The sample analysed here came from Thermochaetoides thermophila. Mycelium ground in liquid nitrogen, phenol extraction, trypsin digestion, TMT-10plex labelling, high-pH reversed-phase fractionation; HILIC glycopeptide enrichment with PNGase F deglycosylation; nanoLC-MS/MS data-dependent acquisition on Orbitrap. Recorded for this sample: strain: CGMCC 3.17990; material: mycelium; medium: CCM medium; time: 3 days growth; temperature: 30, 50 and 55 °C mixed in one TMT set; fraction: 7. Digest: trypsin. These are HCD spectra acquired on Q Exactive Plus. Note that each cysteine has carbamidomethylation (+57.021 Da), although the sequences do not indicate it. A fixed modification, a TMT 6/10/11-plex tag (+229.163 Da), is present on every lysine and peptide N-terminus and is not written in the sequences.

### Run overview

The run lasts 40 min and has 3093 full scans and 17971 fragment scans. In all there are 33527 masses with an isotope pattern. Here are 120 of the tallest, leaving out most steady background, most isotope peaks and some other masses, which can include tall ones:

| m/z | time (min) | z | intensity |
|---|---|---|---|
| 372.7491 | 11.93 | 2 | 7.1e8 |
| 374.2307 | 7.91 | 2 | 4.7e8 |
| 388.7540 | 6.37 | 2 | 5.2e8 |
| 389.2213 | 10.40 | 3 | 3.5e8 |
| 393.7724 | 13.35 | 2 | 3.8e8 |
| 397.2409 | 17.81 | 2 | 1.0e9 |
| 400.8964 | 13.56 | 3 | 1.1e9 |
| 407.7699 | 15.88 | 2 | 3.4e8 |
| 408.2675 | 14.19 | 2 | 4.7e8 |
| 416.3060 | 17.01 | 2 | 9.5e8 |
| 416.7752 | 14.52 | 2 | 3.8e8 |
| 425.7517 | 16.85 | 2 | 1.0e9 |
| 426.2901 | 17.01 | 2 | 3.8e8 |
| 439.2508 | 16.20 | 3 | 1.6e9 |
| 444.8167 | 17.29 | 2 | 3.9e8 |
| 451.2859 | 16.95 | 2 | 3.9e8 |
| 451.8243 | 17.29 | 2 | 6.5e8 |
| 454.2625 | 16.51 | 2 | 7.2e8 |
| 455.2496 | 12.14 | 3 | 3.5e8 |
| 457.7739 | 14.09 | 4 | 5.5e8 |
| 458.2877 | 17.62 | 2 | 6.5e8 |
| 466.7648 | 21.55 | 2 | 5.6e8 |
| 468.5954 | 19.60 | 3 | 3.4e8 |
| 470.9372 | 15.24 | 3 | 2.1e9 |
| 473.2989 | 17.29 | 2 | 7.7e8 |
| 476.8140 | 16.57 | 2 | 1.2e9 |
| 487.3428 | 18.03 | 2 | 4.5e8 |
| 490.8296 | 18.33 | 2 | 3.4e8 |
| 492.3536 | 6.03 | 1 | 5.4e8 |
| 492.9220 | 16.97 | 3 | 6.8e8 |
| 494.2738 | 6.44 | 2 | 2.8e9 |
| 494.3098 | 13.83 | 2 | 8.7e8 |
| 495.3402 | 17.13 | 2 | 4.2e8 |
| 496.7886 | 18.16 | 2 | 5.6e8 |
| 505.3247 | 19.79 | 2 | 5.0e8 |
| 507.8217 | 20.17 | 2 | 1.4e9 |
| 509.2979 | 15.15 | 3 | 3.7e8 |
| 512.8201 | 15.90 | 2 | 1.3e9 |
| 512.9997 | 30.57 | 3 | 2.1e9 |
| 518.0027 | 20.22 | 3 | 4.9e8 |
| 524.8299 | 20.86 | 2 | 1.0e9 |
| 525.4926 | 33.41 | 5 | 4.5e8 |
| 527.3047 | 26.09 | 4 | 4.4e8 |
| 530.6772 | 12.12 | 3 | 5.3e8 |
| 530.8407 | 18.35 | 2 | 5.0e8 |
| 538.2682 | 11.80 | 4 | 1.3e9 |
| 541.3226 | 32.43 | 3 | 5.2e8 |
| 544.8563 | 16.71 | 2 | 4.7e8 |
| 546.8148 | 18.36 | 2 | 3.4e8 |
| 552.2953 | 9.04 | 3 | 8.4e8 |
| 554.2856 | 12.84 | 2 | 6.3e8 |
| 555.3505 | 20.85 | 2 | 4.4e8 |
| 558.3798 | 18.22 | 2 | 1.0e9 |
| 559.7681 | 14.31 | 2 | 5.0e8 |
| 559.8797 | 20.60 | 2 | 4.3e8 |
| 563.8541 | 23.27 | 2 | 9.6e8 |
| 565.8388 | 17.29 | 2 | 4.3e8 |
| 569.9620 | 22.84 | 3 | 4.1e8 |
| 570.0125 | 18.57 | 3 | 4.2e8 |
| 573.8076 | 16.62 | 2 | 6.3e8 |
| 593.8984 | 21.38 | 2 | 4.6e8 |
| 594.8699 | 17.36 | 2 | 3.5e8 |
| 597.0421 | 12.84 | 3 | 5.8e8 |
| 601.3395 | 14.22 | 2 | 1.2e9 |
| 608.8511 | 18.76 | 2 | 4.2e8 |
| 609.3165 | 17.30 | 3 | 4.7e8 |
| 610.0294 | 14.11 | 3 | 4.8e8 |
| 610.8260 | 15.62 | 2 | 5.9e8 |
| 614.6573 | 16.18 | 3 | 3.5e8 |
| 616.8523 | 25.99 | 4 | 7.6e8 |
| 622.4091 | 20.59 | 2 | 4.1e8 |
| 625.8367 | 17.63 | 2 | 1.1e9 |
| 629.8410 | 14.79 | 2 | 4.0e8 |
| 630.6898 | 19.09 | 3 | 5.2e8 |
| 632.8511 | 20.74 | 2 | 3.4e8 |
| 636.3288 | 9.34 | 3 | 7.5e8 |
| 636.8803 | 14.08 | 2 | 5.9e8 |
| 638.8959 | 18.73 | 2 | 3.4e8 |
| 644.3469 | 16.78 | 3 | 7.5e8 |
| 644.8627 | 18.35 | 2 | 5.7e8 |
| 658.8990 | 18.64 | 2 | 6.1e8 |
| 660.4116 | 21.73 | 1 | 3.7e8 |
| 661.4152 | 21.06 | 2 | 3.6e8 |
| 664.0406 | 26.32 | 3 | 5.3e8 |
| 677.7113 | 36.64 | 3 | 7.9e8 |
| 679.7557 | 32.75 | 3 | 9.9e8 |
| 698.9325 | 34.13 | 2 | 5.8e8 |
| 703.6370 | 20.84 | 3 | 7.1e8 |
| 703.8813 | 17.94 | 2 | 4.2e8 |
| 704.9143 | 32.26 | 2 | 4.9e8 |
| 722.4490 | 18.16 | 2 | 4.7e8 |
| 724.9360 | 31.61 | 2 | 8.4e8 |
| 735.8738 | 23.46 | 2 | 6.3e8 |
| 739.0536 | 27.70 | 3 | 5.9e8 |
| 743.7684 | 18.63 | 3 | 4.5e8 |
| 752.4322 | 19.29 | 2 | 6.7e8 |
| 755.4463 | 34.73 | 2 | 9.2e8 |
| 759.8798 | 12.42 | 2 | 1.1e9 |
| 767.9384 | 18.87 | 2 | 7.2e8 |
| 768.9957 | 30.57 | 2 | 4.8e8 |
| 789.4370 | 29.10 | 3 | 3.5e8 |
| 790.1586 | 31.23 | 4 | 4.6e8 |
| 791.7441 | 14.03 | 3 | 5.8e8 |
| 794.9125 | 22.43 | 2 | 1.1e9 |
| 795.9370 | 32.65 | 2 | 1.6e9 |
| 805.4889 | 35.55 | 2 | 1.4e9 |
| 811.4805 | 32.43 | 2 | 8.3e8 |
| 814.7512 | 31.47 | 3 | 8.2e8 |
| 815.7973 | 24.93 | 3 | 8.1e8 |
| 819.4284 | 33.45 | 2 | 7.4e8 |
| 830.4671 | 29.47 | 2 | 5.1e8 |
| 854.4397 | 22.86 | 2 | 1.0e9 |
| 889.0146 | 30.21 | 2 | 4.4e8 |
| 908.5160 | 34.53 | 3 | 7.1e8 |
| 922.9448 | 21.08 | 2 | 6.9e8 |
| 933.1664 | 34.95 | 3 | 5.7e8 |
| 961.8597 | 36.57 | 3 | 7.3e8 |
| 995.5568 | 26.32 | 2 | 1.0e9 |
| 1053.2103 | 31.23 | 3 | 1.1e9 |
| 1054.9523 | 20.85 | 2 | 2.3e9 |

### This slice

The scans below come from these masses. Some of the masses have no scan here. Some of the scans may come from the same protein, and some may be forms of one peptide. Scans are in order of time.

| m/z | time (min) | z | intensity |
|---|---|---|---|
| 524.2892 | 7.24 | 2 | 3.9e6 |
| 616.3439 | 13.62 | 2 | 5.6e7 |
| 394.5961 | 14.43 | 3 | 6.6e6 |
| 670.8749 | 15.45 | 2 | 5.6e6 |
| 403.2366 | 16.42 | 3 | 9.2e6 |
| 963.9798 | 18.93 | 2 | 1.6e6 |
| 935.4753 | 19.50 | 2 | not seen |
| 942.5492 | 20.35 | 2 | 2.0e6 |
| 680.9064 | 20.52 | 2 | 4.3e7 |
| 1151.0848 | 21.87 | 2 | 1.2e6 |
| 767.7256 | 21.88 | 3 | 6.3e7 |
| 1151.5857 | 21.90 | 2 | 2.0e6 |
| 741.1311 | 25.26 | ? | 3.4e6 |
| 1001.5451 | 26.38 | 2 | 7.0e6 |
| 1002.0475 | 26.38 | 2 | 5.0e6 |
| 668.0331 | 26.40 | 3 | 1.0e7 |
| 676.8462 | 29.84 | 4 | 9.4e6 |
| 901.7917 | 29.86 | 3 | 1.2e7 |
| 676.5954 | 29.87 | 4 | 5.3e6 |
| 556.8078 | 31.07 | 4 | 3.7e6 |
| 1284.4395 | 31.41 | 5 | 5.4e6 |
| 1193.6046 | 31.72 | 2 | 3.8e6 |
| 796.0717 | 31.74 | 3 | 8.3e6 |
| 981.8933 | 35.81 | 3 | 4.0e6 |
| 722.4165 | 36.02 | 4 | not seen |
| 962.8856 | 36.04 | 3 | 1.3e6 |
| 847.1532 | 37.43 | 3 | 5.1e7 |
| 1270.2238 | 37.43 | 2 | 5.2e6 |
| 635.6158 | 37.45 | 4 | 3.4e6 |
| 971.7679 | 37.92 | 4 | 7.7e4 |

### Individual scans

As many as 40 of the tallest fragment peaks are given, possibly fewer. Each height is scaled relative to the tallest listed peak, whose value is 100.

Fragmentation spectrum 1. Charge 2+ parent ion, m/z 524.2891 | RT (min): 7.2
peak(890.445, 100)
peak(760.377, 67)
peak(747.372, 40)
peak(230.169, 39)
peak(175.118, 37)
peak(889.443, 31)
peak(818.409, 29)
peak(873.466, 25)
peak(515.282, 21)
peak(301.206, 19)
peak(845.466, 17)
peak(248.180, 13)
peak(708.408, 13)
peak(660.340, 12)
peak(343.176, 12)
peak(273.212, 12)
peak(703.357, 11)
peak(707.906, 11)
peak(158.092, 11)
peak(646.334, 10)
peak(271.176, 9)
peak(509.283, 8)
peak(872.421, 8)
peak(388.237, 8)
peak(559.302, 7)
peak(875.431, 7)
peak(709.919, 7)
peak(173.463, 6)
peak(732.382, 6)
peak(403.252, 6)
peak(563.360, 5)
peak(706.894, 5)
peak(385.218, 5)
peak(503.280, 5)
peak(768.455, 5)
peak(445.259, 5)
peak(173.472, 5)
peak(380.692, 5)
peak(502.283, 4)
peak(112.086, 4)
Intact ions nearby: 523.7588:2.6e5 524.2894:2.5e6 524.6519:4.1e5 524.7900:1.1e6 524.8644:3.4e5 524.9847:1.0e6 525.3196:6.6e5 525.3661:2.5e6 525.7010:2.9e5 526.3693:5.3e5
Matches:
* ASGGGSGGLR (very strong)
Protein: Phosducin-like protein (CTHT_0014620, G0S1S3, Chaetomium thermophilum)
Identified fragments: y(1) 175.118 | y(8) 660.340 | y(9) 747.372 | b(1) 301.206 | b(2) 388.237 | b(3) 445.259 | b(4) 502.283 | b(5) 559.302 | b(6) 646.334 | b(7) 703.357 | b(8) 760.377 | b(9) 873.466 | y(1)-NH3 158.092 | y(2)-NH3 271.176 | y(4)-NH3 385.218 | a(1) 273.212 | a(8) 732.382 | a(9) 845.466 | prec-H2O++ 515.282 | immonium R-NH3 112.086 | tag ion 230.169

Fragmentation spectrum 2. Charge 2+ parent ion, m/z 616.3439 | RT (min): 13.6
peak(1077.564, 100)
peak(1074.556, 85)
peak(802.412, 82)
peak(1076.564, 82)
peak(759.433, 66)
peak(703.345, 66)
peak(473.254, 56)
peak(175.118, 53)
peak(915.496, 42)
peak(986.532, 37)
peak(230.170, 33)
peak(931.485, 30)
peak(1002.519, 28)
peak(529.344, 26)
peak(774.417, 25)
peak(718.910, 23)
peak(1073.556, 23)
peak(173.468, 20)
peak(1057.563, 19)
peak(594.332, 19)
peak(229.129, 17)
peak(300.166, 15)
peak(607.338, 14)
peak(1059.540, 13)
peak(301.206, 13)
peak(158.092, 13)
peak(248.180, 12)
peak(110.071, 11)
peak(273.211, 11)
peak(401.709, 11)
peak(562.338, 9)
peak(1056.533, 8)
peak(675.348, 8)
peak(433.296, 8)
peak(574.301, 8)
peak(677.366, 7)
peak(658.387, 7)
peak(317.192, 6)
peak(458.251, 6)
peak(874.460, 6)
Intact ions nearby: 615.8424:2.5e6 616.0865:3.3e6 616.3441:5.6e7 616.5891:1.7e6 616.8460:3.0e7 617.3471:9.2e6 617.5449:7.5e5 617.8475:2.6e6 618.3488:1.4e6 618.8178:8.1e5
Matches:
* AGDTEVLAAR (very strong)
Protein: 26S proteasome regulatory subunit-like protein (CTHT_0044010, G0S8Z7, Chaetomium thermophilum)
Identified fragments: y(1) 175.118 | y(3) 317.192 | y(5) 529.344 | y(6) 658.387 | y(7) 759.433 | y(8) 874.460 | y(9) 931.485 | b(1) 301.206 | b(3) 473.254 | b(4) 574.301 | b(5) 703.345 | b(6) 802.412 | b(7) 915.496 | b(8) 986.532 | b(9) 1057.563 | y(1)-NH3 158.092 | y(2)-NH3 229.129 | y(3)-NH3 300.166 | a(1) 273.211 | a(5) 675.348 | a(6) 774.417 | prec-H2O++ 607.338 | tag ion 230.170

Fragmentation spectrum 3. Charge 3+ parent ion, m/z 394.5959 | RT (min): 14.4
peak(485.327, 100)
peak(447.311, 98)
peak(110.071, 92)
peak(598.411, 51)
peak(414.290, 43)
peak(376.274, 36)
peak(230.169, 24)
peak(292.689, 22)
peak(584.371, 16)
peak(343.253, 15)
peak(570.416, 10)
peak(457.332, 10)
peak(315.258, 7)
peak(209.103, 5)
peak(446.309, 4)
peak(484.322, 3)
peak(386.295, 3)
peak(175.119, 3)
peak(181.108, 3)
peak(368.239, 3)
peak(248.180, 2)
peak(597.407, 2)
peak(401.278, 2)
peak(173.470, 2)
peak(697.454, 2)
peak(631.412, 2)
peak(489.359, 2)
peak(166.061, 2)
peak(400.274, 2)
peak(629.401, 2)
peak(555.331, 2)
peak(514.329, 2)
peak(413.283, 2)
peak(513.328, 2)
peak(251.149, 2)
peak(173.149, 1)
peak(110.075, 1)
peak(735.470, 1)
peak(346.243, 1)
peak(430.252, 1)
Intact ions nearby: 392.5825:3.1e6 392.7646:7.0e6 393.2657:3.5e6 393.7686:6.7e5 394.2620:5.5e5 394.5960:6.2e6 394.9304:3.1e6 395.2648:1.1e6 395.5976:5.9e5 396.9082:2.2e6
Matches:
* IAALHAK (very strong)
Protein: Uncharacterized protein (CTHT_0056670, G0SCB9, Chaetomium thermophilum)
Identified fragments: y(1) 376.274 | y(2) 447.311 | y(3) 584.371 | y(3)++ 292.689 | y(4) 697.454 | b(1) 343.253 | b(2) 414.290 | b(3) 485.327 | b(4) 598.411 | b(5) 735.470 | b(5)++ 368.239 | a(1) 315.258 | a(2) 386.295 | a(3) 457.332 | a(4) 570.416 | internal-HA-CO 181.108 | internal-HA 209.103 | internal-LH 251.149 | immonium H 110.071 | tag ion 230.169

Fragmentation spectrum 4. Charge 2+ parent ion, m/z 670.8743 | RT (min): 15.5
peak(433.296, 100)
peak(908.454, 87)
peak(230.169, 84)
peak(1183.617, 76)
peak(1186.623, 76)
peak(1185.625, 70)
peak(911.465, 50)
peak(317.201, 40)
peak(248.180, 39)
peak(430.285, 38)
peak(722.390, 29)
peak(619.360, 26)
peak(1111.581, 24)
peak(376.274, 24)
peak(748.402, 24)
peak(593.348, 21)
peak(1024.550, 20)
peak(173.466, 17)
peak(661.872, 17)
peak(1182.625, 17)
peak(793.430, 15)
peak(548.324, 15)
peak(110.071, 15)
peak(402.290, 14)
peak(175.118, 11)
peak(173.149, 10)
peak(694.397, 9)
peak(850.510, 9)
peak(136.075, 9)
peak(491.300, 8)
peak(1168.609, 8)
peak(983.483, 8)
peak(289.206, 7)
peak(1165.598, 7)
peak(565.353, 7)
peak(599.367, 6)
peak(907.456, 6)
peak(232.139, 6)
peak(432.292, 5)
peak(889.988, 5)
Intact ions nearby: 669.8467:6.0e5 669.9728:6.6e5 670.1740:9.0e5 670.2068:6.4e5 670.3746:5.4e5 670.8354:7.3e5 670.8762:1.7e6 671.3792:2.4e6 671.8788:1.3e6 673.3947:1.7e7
Matches:
* SIYEADGK (very strong)
Protein: ATP citrate synthase (CTHT_0015970, G0S248, Chaetomium thermophilum)
Identified fragments: y(1) 376.274 | y(2) 433.296 | y(3) 548.324 | y(4) 619.360 | y(5) 748.402 | y(6) 911.465 | y(7) 1024.550 | b(1) 317.201 | b(2) 430.285 | b(3) 593.348 | b(4) 722.390 | b(5) 793.430 | b(6) 908.454 | a(1) 289.206 | a(2) 402.290 | a(3) 565.353 | a(4) 694.397 | prec-H2O++ 661.872 | immonium Y 136.075 | tag ion 230.169

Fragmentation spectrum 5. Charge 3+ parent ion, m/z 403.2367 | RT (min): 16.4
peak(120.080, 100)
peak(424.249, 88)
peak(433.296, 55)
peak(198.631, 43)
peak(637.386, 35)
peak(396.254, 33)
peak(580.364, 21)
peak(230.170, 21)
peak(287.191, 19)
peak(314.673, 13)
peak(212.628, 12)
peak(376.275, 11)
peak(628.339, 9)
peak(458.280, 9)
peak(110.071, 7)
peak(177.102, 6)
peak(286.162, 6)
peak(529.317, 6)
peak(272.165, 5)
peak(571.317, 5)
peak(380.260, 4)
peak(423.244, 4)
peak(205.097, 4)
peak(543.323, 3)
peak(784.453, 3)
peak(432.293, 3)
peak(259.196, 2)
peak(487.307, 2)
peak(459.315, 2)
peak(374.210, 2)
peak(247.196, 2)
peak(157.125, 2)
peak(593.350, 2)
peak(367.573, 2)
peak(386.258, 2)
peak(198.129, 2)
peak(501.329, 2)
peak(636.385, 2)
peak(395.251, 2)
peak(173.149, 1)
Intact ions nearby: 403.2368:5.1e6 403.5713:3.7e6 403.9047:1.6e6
Matches:
* GHFGFGK (very strong)
Protein: Uncharacterized protein (CTHT_0056670, G0SCB9, Chaetomium thermophilum)
Identified fragments: y(1) 376.275 | y(2) 433.296 | y(3) 580.364 | y(4) 637.386 | y(5) 784.453 | b(1) 287.191 | b(2) 424.249 | b(2)++ 212.628 | b(3) 571.317 | b(3)++ 286.162 | b(4) 628.339 | b(4)++ 314.673 | a(1) 259.196 | a(2) 396.254 | a(3) 543.323 | internal-FG-CO 177.102 | internal-FG 205.097 | immonium H 110.071 | immonium F 120.080 | tag ion 230.170

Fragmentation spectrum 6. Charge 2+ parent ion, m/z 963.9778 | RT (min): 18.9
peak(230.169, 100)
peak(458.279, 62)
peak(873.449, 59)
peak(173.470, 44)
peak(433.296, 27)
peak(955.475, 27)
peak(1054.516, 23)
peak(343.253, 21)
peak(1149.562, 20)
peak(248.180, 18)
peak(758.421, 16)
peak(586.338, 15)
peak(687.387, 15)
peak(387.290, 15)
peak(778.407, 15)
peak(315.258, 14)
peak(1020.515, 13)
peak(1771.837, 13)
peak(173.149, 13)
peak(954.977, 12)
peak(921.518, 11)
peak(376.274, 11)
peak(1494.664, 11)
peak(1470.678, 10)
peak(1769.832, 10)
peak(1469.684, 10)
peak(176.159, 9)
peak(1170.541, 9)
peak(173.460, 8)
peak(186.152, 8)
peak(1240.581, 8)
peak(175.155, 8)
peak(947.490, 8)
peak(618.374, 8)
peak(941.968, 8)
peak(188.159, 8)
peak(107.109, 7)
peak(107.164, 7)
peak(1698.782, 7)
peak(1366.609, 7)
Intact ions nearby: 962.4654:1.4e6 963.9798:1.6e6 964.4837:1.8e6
Matches: no peptide assigned

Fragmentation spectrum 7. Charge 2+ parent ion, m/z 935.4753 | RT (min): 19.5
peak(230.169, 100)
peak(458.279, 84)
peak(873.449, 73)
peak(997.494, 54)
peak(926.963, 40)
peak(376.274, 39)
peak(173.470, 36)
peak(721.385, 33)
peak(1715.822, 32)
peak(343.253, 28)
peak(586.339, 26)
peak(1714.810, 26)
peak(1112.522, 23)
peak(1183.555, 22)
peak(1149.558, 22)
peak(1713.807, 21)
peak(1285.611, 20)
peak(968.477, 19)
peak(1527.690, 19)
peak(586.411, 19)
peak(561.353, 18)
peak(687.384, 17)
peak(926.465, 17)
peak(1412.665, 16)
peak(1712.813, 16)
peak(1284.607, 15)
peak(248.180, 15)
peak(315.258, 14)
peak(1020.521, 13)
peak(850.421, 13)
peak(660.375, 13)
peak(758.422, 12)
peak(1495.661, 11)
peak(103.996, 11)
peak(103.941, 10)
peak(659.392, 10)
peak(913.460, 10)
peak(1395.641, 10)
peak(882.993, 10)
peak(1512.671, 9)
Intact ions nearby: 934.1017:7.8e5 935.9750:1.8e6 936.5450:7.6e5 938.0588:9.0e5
Matches:
* LDQTADFECGQK (very strong)
Protein: ATP citrate synthase (CTHT_0015970, G0S248, Chaetomium thermophilum)
Identified fragments: y(1) 376.274 | y(3) 561.353 | y(4) 721.385 | y(5) 850.421 | y(6) 997.494 | y(7) 1112.522 | y(8) 1183.555 | y(9) 1284.607 | y(10) 1412.665 | y(11) 1527.690 | b(1) 343.253 | b(2) 458.279 | b(3) 586.339 | b(4) 687.384 | b(5) 758.422 | b(6) 873.449 | b(7) 1020.521 | b(8) 1149.558 | y(10)-NH3 1395.641 | a(1) 315.258 | a(4) 659.392 | prec-H2O++ 926.465 | prec-NH3++ 926.963 | tag ion 230.169 | y(9) 13C 1285.611

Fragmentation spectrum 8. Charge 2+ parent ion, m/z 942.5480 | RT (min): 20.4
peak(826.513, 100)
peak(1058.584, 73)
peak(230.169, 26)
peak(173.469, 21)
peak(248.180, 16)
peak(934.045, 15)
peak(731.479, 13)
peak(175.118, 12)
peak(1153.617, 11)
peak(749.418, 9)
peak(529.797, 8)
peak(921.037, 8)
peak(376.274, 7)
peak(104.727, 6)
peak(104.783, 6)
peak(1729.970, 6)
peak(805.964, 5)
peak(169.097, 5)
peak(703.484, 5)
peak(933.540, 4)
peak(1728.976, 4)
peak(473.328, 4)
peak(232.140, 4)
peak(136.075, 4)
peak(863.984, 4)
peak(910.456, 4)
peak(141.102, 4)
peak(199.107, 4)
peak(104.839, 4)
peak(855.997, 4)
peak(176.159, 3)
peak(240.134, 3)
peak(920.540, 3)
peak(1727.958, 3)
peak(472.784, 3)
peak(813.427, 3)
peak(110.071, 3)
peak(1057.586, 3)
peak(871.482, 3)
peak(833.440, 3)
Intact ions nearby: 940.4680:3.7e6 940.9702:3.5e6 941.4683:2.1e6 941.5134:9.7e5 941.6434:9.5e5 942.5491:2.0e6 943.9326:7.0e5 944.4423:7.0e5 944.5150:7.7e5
Matches:
* GSKPDDPLTQIVR (strong)
Protein: Nucleoporin NSP1 (NSP1, G0SBQ3, Chaetomium thermophilum)
Identified fragments: y(1) 175.118 | y(7) 826.513 | y(10) 1153.617 | b(3) 731.479 | b(6) 1058.584 | b(6)++ 529.797 | b(10)++ 749.418 | b(11)++ 805.964 | a(3) 703.484 | prec-H2O++ 933.540 | tag ion 230.169

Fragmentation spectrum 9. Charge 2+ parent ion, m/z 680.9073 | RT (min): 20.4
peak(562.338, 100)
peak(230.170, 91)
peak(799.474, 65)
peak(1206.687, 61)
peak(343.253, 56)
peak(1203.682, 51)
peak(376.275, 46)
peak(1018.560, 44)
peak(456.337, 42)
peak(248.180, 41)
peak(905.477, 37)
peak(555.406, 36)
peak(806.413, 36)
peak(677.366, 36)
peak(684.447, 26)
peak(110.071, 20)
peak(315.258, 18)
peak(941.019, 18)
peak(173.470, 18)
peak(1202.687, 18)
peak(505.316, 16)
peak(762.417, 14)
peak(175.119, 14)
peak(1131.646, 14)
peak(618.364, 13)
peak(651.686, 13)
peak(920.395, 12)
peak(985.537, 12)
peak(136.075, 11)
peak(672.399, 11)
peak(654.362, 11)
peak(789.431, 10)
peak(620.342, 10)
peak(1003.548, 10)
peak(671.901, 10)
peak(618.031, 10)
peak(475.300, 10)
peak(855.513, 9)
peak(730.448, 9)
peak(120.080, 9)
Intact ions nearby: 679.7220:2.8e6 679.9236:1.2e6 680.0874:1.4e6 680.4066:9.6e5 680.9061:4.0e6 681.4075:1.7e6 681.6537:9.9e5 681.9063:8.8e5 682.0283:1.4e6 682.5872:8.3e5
Matches:
* LLVEN(+0.98)GEK (very strong)
Protein: Nucleoporin NSP1 (NSP1, G0SBQ3, Chaetomium thermophilum)
Identified fragments: y(1) 376.275 | y(2) 505.316 | y(3) 562.338 | y(4) 677.366 | y(5) 806.413 | y(6) 905.477 | y(7) 1018.560 | b(1) 343.253 | b(2) 456.337 | b(3) 555.406 | b(4) 684.447 | b(5) 799.474 | b(7) 985.537 | a(1) 315.258 | prec-H2O++ 671.901 | prec-NH3++ 672.399 | tag ion 230.170

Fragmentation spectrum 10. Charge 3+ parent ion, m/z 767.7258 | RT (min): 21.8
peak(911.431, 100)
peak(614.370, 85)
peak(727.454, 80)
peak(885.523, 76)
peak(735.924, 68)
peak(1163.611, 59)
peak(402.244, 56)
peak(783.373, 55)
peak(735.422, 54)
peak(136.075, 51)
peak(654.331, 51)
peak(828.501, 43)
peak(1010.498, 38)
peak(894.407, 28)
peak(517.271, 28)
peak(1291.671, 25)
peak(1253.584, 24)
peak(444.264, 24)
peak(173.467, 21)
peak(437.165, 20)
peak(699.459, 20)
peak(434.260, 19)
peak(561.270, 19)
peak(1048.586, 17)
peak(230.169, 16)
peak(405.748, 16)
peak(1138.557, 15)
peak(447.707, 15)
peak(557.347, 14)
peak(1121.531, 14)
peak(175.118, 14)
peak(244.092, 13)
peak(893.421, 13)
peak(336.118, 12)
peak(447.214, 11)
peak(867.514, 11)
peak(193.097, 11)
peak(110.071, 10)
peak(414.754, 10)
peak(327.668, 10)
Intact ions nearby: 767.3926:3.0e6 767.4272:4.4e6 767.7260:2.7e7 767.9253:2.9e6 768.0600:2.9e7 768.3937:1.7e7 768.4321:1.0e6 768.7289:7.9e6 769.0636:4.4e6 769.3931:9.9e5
Matches:
* VDLGITGYDQVQEHDAGVR (very strong)
Protein: ATP phosphoribosyltransferase (CTHT_0059680, G0SET9, Chaetomium thermophilum)
Identified fragments: y(1) 175.118 | y(4) 402.244 | y(5) 517.271 | y(6) 654.331 | y(6)++ 327.668 | y(7) 783.373 | y(8) 911.431 | y(9) 1010.498 | y(10) 1138.557 | y(11) 1253.584 | b(2) 444.264 | b(3) 557.347 | b(4) 614.370 | b(5) 727.454 | b(6) 828.501 | b(7) 885.523 | b(8) 1048.586 | b(9) 1163.611 | b(10) 1291.671 | y(8)-H2O 893.421 | y(8)-NH3 894.407 | y(8)-H2O++ 447.214 | y(8)-NH3++ 447.707 | y(10)-NH3 1121.531 | y(10)-NH3++ 561.270 | b(7)-H2O 867.514 | a(5) 699.459 | internal-DQ 244.092 | internal-GYD 336.118 | internal-TGYD 437.165 | immonium H 110.071 | immonium Y 136.075 | tag ion 230.169

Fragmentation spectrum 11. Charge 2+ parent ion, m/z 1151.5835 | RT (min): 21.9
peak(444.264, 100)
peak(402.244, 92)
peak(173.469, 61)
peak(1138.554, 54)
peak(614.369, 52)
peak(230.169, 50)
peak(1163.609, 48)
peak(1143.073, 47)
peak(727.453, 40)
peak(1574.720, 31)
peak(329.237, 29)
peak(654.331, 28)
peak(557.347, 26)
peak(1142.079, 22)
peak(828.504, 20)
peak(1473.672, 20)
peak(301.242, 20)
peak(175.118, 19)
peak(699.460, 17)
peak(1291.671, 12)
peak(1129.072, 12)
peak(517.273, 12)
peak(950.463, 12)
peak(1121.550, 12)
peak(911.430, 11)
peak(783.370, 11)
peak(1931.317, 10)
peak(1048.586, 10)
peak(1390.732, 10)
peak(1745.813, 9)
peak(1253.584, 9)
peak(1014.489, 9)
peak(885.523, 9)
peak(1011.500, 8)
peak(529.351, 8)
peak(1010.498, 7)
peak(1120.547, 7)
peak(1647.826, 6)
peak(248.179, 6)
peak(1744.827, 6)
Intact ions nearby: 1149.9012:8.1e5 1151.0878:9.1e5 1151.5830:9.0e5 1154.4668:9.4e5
Matches:
* VDLGITGYDQVQEHDAGVR selected as M+1 (very strong)
Protein: ATP phosphoribosyltransferase (CTHT_0059680, G0SET9, Chaetomium thermophilum)
Identified fragments: y(1) 175.118 | y(4) 402.244 | y(5) 517.273 | y(6) 654.331 | y(7) 783.370 | y(8) 911.430 | y(9) 1010.498 | y(10) 1138.554 | y(11) 1253.584 | y(13) 1473.672 | y(14) 1574.720 | y(16) 1744.827 | b(1) 329.237 | b(2) 444.264 | b(3) 557.347 | b(4) 614.369 | b(5) 727.453 | b(6) 828.504 | b(7) 885.523 | b(8) 1048.586 | b(9) 1163.609 | b(10) 1291.671 | b(11) 1390.732 | b(13) 1647.826 | b(15)++ 950.463 | b(17)++ 1014.489 | y(10)-H2O 1120.547 | a(1) 301.242 | a(3) 529.351 | a(5) 699.460 | prec-H2O++ 1142.079 | tag ion 230.169 | y(9) 13C 1011.500 | y(10)-H2O 13C 1121.550

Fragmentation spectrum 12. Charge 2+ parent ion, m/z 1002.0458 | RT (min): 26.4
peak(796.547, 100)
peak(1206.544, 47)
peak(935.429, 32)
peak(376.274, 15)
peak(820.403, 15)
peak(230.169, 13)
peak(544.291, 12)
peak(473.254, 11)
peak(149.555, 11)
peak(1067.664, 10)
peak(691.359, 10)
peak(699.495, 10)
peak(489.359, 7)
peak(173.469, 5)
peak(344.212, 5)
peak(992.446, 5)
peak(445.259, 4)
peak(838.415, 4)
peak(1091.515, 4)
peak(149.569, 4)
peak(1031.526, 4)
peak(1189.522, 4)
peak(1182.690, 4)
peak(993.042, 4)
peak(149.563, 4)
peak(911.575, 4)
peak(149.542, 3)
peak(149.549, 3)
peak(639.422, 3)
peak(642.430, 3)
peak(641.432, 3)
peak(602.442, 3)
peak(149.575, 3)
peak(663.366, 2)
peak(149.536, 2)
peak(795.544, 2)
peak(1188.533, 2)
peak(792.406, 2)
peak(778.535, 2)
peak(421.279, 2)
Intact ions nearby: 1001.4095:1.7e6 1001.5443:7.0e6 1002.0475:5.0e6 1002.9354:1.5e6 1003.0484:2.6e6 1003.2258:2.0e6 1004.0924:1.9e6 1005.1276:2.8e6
Matches:
* NEAFEN(+0.98)GVDPPLLK selected as M+1 (strong)
Protein: Phosphoketolase-like protein (CTHT_0017250, G0S2H5, Chaetomium thermophilum)
Identified fragments: y(1) 376.274 | y(2) 489.359 | y(3) 602.442 | y(4) 699.495 | y(5) 796.547 | y(6) 911.575 | y(8) 1067.664 | y(9) 1182.690 | b(1) 344.212 | b(2) 473.254 | b(3) 544.291 | b(4) 691.359 | b(5) 820.403 | b(6) 935.429 | b(7) 992.446 | b(8) 1091.515 | b(9) 1206.544 | b(9)-H2O 1188.533 | b(9)-NH3 1189.522 | a(2) 445.259 | a(4) 663.366 | a(5) 792.406 | internal-PPLL 421.279 | tag ion 230.169

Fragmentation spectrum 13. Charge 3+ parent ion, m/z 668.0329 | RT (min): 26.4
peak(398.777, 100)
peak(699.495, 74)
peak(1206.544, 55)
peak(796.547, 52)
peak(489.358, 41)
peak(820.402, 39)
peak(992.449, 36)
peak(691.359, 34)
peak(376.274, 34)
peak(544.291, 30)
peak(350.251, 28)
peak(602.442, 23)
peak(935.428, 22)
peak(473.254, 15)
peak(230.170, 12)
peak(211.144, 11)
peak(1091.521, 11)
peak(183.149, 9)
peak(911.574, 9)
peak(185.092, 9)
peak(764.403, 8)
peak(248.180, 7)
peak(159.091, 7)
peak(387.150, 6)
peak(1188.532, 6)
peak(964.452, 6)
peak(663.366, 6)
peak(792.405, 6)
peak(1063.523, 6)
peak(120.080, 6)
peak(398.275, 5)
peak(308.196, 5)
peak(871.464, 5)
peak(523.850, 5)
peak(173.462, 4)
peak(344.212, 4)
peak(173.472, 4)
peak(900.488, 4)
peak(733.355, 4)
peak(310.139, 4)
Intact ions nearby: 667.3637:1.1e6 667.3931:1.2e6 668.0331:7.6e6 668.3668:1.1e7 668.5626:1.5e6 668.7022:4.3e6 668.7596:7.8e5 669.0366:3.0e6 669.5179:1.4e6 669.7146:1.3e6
Matches:
* NEAFEN(+0.98)GVDPPLLK (very strong)
Protein: Phosphoketolase-like protein (CTHT_0017250, G0S2H5, Chaetomium thermophilum)
Identified fragments: y(1) 376.274 | y(2) 489.358 | y(3) 602.442 | y(4) 699.495 | y(4)++ 350.251 | y(5) 796.547 | y(5)++ 398.777 | y(6) 911.574 | b(1) 344.212 | b(2) 473.254 | b(3) 544.291 | b(4) 691.359 | b(5) 820.402 | b(6) 935.428 | b(7) 992.449 | b(8) 1091.521 | b(9) 1206.544 | b(9)-H2O 1188.532 | a(4) 663.366 | a(5) 792.405 | a(7) 964.452 | a(8) 1063.523 | internal-PL-CO 183.149 | internal-PL 211.144 | internal-PPL 308.196 | internal-DPP 310.139 | internal-N(+0.98)GVD 387.150 | immonium F 120.080 | tag ion 230.170

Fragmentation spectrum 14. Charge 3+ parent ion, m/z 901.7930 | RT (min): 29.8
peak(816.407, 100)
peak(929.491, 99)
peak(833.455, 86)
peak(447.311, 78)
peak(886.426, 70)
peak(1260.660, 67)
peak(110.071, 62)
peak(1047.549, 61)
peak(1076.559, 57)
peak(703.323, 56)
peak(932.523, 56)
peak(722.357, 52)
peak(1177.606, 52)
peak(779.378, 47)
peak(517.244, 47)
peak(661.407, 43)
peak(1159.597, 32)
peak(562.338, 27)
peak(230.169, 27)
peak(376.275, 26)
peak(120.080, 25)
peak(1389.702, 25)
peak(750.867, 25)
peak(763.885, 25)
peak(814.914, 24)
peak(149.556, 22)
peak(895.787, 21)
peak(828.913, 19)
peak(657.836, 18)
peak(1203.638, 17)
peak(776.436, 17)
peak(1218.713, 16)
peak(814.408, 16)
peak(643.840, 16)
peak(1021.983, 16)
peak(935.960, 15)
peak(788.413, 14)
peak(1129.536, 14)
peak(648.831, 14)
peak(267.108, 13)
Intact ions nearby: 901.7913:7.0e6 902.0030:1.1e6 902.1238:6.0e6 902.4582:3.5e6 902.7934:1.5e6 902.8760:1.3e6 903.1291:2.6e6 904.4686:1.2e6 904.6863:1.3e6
Matches:
* DGDWILFTHEGGVDVGDVDAK (very strong)
Protein: ATP citrate synthase (CTHT_0015970, G0S248, Chaetomium thermophilum)
Identified fragments: y(1) 376.275 | y(2) 447.311 | y(3) 562.338 | y(4) 661.407 | y(5) 776.436 | y(6) 833.455 | y(7) 932.523 | y(8) 1047.549 | y(10) 1203.638 | y(11) 1260.660 | y(12) 1389.702 | y(13)++ 763.885 | y(14)++ 814.408 | b(3) 517.244 | b(4) 703.323 | b(5) 816.407 | b(6) 929.491 | b(7) 1076.559 | b(8) 1177.606 | b(9)++ 657.836 | b(10)++ 722.357 | b(11)++ 750.867 | b(12)++ 779.378 | b(13)++ 828.913 | b(14)++ 886.426 | b(15)++ 935.960 | b(17)++ 1021.983 | b(8)-H2O 1159.597 | b(9)-H2O++ 648.831 | a(5) 788.413 | prec-H2O+++ 895.787 | internal-HE 267.108 | immonium H 110.071 | immonium F 120.080 | tag ion 230.169 | y(14)++ 13C 814.914

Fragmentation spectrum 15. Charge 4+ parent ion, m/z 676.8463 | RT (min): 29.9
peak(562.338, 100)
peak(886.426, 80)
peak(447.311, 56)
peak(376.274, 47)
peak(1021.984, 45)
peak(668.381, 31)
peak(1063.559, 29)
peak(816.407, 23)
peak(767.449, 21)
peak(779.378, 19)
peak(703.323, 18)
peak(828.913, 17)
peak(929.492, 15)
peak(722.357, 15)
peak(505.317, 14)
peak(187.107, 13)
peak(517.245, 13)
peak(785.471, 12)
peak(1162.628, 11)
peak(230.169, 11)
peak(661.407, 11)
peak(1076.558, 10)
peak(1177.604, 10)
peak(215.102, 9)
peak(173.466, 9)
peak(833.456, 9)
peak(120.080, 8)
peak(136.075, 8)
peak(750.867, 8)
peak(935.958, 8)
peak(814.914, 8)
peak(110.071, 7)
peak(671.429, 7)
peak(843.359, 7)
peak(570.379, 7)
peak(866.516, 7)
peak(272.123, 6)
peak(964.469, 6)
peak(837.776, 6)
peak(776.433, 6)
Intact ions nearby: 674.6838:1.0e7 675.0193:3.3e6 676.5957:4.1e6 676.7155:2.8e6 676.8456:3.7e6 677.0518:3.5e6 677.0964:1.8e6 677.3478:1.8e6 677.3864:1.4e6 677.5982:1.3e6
Matches:
* DGDWILFTHEGGVDVGDVDAK selected as M+1 (very strong)
Protein: ATP citrate synthase (CTHT_0015970, G0S248, Chaetomium thermophilum)
Identified fragments: y(1) 376.274 | y(2) 447.311 | y(3) 562.338 | y(4) 661.407 | y(5) 776.433 | y(6) 833.456 | b(3) 517.245 | b(4) 703.323 | b(5) 816.407 | b(6) 929.492 | b(7) 1076.558 | b(8) 1177.604 | b(10)++ 722.357 | b(11)++ 750.867 | b(12)++ 779.378 | b(13)++ 828.913 | b(14)++ 886.426 | b(15)++ 935.958 | b(16)++ 964.469 | b(17)++ 1021.984 | internal-VD-CO 187.107 | internal-VD 215.102 | internal-GVD 272.123 | immonium H 110.071 | immonium F 120.080 | tag ion 230.169

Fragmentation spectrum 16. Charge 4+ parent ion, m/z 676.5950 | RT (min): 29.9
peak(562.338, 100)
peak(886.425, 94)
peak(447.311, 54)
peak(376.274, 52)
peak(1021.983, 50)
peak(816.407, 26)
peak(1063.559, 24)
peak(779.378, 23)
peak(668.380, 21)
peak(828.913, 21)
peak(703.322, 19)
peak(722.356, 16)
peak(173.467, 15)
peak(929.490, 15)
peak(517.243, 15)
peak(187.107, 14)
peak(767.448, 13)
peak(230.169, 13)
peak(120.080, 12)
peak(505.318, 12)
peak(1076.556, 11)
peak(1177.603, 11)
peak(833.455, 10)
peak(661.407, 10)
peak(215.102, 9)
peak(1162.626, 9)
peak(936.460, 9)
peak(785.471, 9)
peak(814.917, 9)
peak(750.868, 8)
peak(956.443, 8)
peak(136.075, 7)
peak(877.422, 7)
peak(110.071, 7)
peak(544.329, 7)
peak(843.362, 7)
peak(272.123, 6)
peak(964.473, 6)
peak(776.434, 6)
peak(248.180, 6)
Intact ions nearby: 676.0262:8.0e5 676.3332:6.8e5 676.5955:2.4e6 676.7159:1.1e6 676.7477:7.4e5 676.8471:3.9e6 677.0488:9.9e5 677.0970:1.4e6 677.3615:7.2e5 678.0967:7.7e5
Same neutral mass as scan 14, at another charge and at about the same time. Recurring here: scan 14's b(14)++, b(17)++, y(1), y(2), y(3), y(4), y(5) and y(6).
Matches:
* DGDWILFTHEGGVDVGDVDAK (very strong)
Protein: ATP citrate synthase (CTHT_0015970, G0S248, Chaetomium thermophilum)
Identified fragments: y(1) 376.274 | y(2) 447.311 | y(3) 562.338 | y(4) 661.407 | y(5) 776.434 | y(6) 833.455 | b(3) 517.243 | b(4) 703.322 | b(5) 816.407 | b(6) 929.490 | b(7) 1076.556 | b(8) 1177.603 | b(10)++ 722.356 | b(11)++ 750.868 | b(12)++ 779.378 | b(13)++ 828.913 | b(14)++ 886.425 | b(16)++ 964.473 | b(17)++ 1021.983 | y(3)-H2O 544.329 | b(14)-H2O++ 877.422 | internal-VD-CO 187.107 | internal-VD 215.102 | internal-GVD 272.123 | immonium H 110.071 | immonium F 120.080 | tag ion 230.169

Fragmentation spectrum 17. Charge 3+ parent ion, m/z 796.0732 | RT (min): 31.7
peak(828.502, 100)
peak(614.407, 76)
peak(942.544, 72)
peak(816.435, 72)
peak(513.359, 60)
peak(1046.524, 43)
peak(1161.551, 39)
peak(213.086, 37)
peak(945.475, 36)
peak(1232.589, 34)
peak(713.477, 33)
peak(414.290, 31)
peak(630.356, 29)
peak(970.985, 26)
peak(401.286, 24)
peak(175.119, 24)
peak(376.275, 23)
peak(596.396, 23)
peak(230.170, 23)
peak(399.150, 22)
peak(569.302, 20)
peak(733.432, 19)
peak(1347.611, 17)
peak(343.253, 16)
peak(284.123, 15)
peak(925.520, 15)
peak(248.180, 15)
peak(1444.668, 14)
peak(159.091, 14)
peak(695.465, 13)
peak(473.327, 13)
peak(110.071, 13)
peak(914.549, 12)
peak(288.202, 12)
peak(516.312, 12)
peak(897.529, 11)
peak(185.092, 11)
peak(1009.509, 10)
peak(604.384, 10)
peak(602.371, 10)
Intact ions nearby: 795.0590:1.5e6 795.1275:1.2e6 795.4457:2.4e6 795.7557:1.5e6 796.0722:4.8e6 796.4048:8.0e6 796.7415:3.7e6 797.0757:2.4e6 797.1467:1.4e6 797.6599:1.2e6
Matches:
* IAVTVDNPDADTEWNDILR (very strong)
Protein: Phosducin-like protein (CTHT_0014620, G0S1S3, Chaetomium thermophilum)
Identified fragments: y(1) 175.119 | y(2) 288.202 | y(3) 401.286 | y(4) 516.312 | y(5) 630.356 | y(6) 816.435 | y(7) 945.475 | y(8) 1046.524 | y(9) 1161.551 | y(10) 1232.589 | y(11) 1347.611 | y(12) 1444.668 | b(1) 343.253 | b(2) 414.290 | b(3) 513.359 | b(4) 614.407 | b(5) 713.477 | b(6) 828.502 | b(7) 942.544 | b(4)-H2O 596.396 | b(5)-H2O 695.465 | b(7)-NH3 925.520 | a(7) 914.549 | internal-PD-CO 185.092 | internal-PD 213.086 | internal-PDA 284.123 | internal-PDAD 399.150 | immonium W 159.091 | tag ion 230.170

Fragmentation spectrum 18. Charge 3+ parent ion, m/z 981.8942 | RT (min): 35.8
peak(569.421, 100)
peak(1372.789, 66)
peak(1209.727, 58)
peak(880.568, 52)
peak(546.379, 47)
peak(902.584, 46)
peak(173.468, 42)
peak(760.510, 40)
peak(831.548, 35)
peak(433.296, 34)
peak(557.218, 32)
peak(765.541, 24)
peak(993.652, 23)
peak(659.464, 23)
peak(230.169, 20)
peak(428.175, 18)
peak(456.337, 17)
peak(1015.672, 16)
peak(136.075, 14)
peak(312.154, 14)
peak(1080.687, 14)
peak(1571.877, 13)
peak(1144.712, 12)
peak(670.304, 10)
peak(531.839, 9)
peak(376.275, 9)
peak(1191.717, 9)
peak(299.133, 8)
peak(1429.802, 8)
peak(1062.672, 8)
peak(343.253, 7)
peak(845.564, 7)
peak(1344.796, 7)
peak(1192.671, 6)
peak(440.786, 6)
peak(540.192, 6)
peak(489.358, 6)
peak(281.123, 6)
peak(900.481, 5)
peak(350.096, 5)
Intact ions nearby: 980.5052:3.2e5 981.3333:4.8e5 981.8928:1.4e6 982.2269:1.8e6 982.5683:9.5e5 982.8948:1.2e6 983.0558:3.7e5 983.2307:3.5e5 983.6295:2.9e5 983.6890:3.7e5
Matches: unknown

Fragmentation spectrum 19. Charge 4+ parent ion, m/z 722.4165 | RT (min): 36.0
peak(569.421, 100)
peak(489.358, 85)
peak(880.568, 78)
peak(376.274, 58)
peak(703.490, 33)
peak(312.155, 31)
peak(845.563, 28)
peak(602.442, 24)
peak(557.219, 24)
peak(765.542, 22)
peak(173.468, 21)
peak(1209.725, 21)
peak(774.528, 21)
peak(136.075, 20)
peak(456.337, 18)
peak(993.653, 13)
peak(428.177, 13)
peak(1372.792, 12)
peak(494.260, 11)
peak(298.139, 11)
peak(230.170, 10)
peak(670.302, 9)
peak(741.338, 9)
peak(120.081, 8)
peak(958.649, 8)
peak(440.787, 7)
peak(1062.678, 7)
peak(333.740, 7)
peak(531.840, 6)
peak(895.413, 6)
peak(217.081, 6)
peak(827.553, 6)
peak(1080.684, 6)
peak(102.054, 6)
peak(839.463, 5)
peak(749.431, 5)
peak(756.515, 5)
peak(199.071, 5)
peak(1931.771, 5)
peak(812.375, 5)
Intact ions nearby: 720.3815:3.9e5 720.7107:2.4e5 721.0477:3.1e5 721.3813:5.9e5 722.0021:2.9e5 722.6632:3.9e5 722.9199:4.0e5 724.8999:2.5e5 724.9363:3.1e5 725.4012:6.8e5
Matches:
* LLIPVDLSEYPSNEEIAATLLK (very strong)
Protein: ATP citrate synthase (CTHT_0015970, G0S248, Chaetomium thermophilum)
Identified fragments: y(1) 376.274 | y(2) 489.358 | y(3) 602.442 | y(4) 703.490 | y(5) 774.528 | y(6) 845.563 | y(7) 958.649 | y(13)++ 839.463 | b(2) 456.337 | b(3) 569.421 | b(5) 765.542 | b(6) 880.568 | b(7) 993.653 | b(8) 1080.684 | b(9) 1209.725 | b(10) 1372.792 | y(5)-H2O 756.515 | y(6)-H2O 827.553 | b(8)-H2O 1062.678 | internal-SE-H2O 199.071 | internal-SE 217.081 | internal-PVD 312.155 | internal-PSNE 428.177 | internal-PSNEE 557.219 | internal-PSNEEI 670.302 | immonium E 102.054 | immonium Y 136.075 | tag ion 230.170

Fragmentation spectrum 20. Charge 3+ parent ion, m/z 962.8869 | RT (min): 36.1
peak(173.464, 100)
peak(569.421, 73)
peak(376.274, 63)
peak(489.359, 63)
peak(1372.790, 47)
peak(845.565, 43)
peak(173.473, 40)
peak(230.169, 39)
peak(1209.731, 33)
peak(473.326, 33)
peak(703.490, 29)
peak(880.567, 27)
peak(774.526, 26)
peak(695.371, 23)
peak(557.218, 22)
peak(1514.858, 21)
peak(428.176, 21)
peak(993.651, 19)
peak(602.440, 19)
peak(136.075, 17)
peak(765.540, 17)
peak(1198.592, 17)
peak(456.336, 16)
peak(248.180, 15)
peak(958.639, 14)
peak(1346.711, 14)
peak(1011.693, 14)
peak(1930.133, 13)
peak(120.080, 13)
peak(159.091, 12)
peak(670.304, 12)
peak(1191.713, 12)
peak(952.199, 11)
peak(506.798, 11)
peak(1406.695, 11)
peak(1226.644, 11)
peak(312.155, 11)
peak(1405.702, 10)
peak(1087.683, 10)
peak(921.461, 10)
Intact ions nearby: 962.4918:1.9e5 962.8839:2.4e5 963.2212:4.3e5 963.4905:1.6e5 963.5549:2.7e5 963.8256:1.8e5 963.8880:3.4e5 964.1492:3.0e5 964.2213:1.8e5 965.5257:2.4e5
The same neutral mass as scan 19, at another charge and at about the same time. Recurring here: that scan's b(10), y(1), y(2), y(3), y(4), y(5), y(6) and y(7).
Matches:
* LLIPVDLSEYPSNEEIAATLLK (very strong)
Protein: ATP citrate synthase (CTHT_0015970, G0S248, Chaetomium thermophilum)
Identified fragments: y(1) 376.274 | y(2) 489.359 | y(3) 602.440 | y(4) 703.490 | y(5) 774.526 | y(6) 845.565 | y(7) 958.639 | y(8) 1087.683 | y(12) 1514.858 | b(2) 456.336 | b(3) 569.421 | b(5) 765.540 | b(6) 880.567 | b(7) 993.651 | b(9) 1209.731 | b(10) 1372.790 | b(9)-H2O 1191.713 | internal-PVD 312.155 | internal-PSNE 428.176 | internal-PSNEE 557.218 | internal-PSNEEI 670.304 | immonium Y 136.075 | tag ion 230.169

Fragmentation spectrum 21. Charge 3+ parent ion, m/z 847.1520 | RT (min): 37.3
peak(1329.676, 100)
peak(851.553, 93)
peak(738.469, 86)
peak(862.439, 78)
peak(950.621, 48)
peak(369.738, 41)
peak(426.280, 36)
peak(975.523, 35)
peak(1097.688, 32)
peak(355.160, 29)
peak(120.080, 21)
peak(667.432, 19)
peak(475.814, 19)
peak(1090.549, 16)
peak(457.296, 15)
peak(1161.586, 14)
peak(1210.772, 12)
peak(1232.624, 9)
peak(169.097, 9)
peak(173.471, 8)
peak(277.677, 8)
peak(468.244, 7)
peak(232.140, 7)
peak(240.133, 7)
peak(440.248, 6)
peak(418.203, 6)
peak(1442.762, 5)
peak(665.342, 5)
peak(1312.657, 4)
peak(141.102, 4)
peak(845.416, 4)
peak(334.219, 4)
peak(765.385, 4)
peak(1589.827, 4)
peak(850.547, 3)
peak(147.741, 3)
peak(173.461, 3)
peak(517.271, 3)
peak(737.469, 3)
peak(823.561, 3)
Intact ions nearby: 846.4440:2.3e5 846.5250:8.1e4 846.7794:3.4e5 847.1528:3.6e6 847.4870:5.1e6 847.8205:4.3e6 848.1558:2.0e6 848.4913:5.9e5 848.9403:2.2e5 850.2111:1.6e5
Matches:
* NLPIALVFLPAADIPTFVGEGR (very strong)
Protein: ATP phosphoribosyltransferase (CTHT_0059680, G0SET9, Chaetomium thermophilum)
Identified fragments: y(2) 232.140 | y(4) 418.203 | y(5) 517.271 | y(7) 765.385 | y(8) 862.439 | y(9) 975.523 | y(10) 1090.549 | y(11) 1161.586 | y(12) 1232.624 | y(13) 1329.676 | y(13)++ 665.342 | y(14) 1442.762 | y(15) 1589.827 | b(2) 457.296 | b(4) 667.432 | b(5) 738.469 | b(6) 851.553 | b(7) 950.621 | b(8) 1097.688 | b(9) 1210.772 | y(8)-NH3 845.416 | y(13)-NH3 1312.657 | a(6) 823.561 | internal-PA-CO 141.102 | internal-PA 169.097 | internal-PAA 240.133 | internal-PAAD 355.160 | internal-PAADI 468.244 | immonium F 120.080

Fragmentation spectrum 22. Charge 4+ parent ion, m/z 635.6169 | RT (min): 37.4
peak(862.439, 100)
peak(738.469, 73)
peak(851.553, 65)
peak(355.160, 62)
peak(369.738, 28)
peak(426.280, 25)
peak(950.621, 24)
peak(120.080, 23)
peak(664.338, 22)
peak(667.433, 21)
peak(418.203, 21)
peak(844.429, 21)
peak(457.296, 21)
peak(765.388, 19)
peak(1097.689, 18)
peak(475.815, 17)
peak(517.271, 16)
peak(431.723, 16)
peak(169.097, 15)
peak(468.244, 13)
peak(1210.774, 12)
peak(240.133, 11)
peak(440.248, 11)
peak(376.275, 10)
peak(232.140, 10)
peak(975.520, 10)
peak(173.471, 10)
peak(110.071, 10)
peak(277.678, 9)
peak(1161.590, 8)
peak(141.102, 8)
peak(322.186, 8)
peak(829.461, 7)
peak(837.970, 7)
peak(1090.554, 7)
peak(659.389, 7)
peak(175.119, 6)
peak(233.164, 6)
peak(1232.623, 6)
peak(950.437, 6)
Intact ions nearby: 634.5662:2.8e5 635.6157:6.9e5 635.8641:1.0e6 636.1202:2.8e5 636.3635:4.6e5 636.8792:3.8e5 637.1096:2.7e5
The same neutral mass as scan 21, at another charge and at about the same time. The peaks in common include that scan's y(4), y(5), y(7), y(8), y(9), y(10), y(11) and y(12).
Matches:
* NLPIALVFLPAADIPTFVGEGR (very strong)
Protein: ATP phosphoribosyltransferase (CTHT_0059680, G0SET9, Chaetomium thermophilum)
Identified fragments: y(1) 175.119 | y(2) 232.140 | y(4) 418.203 | y(5) 517.271 | y(6) 664.338 | y(7) 765.388 | y(8) 862.439 | y(8)++ 431.723 | y(9) 975.520 | y(10) 1090.554 | y(11) 1161.590 | y(12) 1232.623 | b(2) 457.296 | b(4) 667.433 | b(5) 738.469 | b(6) 851.553 | b(7) 950.621 | b(8) 1097.689 | b(9) 1210.774 | y(8)-H2O 844.429 | internal-PA-CO 141.102 | internal-PA 169.097 | internal-PAA 240.133 | internal-PAAD 355.160 | internal-PAADI 468.244 | immonium F 120.080

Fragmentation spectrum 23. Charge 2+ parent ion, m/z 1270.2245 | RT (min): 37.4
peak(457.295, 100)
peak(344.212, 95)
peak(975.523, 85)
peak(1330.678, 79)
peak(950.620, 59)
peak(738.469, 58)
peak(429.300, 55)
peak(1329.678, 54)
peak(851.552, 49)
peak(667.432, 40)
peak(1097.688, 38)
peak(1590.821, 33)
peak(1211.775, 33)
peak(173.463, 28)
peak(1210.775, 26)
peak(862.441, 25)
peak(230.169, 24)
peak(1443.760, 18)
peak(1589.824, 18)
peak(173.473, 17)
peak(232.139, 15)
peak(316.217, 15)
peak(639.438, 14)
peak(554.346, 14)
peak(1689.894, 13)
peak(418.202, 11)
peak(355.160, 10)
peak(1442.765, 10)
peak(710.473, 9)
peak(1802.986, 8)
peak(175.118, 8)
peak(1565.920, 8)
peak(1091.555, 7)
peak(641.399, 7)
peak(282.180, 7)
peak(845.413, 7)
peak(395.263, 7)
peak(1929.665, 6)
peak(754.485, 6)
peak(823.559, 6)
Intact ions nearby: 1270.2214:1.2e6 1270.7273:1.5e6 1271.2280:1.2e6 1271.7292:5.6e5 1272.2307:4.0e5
The same neutral mass as scan 21, at another charge and at about the same time. Shared peaks include scan 21's b(9), y(2), y(4), y(8), y(9), y(13), y(14) and y(15).
Matches:
* NLPIALVFLPAADIPTFVGEGR (very strong)
Protein: ATP phosphoribosyltransferase (CTHT_0059680, G0SET9, Chaetomium thermophilum)
Identified fragments: y(1) 175.118 | y(2) 232.139 | y(4) 418.202 | y(8) 862.441 | y(9) 975.523 | y(13) 1329.678 | y(14) 1442.765 | y(15) 1589.824 | b(1) 344.212 | b(2) 457.295 | b(3) 554.346 | b(4) 667.432 | b(5) 738.469 | b(6) 851.552 | b(7) 950.620 | b(8) 1097.688 | b(9) 1210.775 | y(8)-NH3 845.413 | a(1) 316.217 | a(2) 429.300 | a(4) 639.438 | a(5) 710.473 | a(6) 823.559 | internal-PIA 282.180 | internal-PAAD 355.160 | internal-LPIA 395.263 | internal-PIALVF 641.399 | tag ion 230.169 | b(9) 13C 1211.775 | y(13) 13C 1330.678 | y(15) 13C 1590.821

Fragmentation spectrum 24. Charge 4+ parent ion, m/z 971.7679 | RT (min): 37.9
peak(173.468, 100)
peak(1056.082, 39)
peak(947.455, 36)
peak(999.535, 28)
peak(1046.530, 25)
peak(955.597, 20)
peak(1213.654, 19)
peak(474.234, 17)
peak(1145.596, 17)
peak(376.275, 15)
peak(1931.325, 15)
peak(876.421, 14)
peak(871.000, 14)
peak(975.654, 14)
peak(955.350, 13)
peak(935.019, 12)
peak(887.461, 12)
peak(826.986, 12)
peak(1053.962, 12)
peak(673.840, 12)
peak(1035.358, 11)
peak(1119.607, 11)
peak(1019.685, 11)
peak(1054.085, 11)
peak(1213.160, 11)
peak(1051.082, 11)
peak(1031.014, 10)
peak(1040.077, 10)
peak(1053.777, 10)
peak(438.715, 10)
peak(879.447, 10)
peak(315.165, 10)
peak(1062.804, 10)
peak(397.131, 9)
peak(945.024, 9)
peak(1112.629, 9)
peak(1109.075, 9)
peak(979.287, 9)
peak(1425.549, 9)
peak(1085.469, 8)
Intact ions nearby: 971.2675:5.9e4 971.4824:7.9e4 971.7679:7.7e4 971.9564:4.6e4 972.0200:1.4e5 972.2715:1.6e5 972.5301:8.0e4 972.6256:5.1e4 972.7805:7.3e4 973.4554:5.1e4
Matches:
* TSQNSEAVVNSISNLIEESSSIFQDELKK (strong)
Protein: Transcription factor SWI6 (CTHT_0064820, G0SG28, Chaetomium thermophilum)
Identified fragments: y(1) 376.275 | y(4) 975.654 | y(10)++ 826.986 | y(12)++ 935.019 | y(13)++ 999.535 | y(14)++ 1056.082 | y(15)++ 1112.629 | y(17)++ 1213.160 | b(6) 876.421 | b(7) 947.455 | b(8) 1046.530 | b(9) 1145.596 | internal-NSI 315.165 | y(17)++ 13C 1213.654

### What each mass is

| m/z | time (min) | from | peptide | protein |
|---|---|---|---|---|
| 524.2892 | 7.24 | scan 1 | ASGGGSGGLR | Phosducin-like protein (G0S1S3) |
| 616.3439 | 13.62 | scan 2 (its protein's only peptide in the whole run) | AGDTEVLAAR | 26S proteasome regulatory subunit-like protein (G0S8Z7) (rests on one peptide) |
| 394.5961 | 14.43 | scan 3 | IAALHAK | Uncharacterized protein (G0SCB9) |
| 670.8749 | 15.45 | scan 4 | SIYEADGK | ATP citrate synthase (G0S248) |
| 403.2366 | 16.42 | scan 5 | GHFGFGK | Uncharacterized protein (G0SCB9) |
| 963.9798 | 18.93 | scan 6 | unknown | - |
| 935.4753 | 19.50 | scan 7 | LDQTADFECGQK | ATP citrate synthase (G0S248) |
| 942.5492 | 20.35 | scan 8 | GSKPDDPLTQIVR | NSP1 |
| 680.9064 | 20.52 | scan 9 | LLVEN(+0.98)GEK | NSP1 |
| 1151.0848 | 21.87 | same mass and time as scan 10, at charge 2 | VDLGITGYDQVQEHDAGVR | ATP phosphoribosyltransferase (G0SET9) |
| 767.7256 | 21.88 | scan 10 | VDLGITGYDQVQEHDAGVR | ATP phosphoribosyltransferase (G0SET9) |
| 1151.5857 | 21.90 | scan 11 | VDLGITGYDQVQEHDAGVR selected as M+1 | ATP phosphoribosyltransferase (G0SET9) |
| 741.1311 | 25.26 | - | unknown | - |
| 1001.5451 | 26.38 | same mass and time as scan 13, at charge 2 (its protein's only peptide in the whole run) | NEAFEN(+0.98)GVDPPLLK | Phosphoketolase-like protein (G0S2H5) (rests on one peptide) |
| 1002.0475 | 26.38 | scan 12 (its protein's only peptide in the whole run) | NEAFEN(+0.98)GVDPPLLK selected as M+1 | Phosphoketolase-like protein (G0S2H5) (rests on one peptide) |
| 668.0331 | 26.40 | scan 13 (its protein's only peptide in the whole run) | NEAFEN(+0.98)GVDPPLLK | Phosphoketolase-like protein (G0S2H5) (rests on one peptide) |
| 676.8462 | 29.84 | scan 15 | DGDWILFTHEGGVDVGDVDAK selected as M+1 | ATP citrate synthase (G0S248) |
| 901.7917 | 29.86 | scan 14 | DGDWILFTHEGGVDVGDVDAK | ATP citrate synthase (G0S248) |
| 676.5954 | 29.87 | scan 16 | DGDWILFTHEGGVDVGDVDAK | ATP citrate synthase (G0S248) |
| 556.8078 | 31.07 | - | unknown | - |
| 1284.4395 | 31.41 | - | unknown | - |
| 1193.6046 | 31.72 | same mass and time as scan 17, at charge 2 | IAVTVDNPDADTEWNDILR | Phosducin-like protein (G0S1S3) |
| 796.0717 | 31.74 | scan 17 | IAVTVDNPDADTEWNDILR | Phosducin-like protein (G0S1S3) |
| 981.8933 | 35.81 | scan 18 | unknown | - |
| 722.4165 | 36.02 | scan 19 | LLIPVDLSEYPSNEEIAATLLK | ATP citrate synthase (G0S248) |
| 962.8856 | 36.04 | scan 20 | LLIPVDLSEYPSNEEIAATLLK | ATP citrate synthase (G0S248) |
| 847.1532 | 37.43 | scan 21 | NLPIALVFLPAADIPTFVGEGR | ATP phosphoribosyltransferase (G0SET9) |
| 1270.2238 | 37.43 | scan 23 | NLPIALVFLPAADIPTFVGEGR | ATP phosphoribosyltransferase (G0SET9) |
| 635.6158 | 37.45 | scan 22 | NLPIALVFLPAADIPTFVGEGR | ATP phosphoribosyltransferase (G0SET9) |
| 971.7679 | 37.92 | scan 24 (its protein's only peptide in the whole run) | TSQNSEAVVNSISNLIEESSSIFQDELKK | Transcription factor SWI6 (G0SG28) (rests on one peptide) |

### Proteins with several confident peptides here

- Scans 1 and 17: 2 peptides of Phosducin-like protein (CTHT_0014620, G0S1S3, Chaetomium thermophilum). These scans cover residues 9-27 and 238-247 of its 269 residues.
- Scans 3 and 5: 2 peptides of Uncharacterized protein (CTHT_0056670, G0SCB9, Chaetomium thermophilum). These scans cover residues 147-153 and 159-165 of its 167 residues.
- Scans 4, 7, 14, 15, 16, 19 and 20: 4 peptides of ATP citrate synthase (CTHT_0015970, G0S248, Chaetomium thermophilum). These scans cover residues 5-12, 147-167, 171-192 and 248-259 of its 489 residues.
- Scans 8 and 9: 2 peptides of Nucleoporin NSP1 (NSP1, G0SBQ3, Chaetomium thermophilum). These scans cover residues 498-505 and 609-621 of its 678 residues.
- Scans 10, 11, 21, 22 and 23: 2 peptides of ATP phosphoribosyltransferase (CTHT_0059680, G0SET9, Chaetomium thermophilum). These scans cover residues 53-93 of its 336 residues.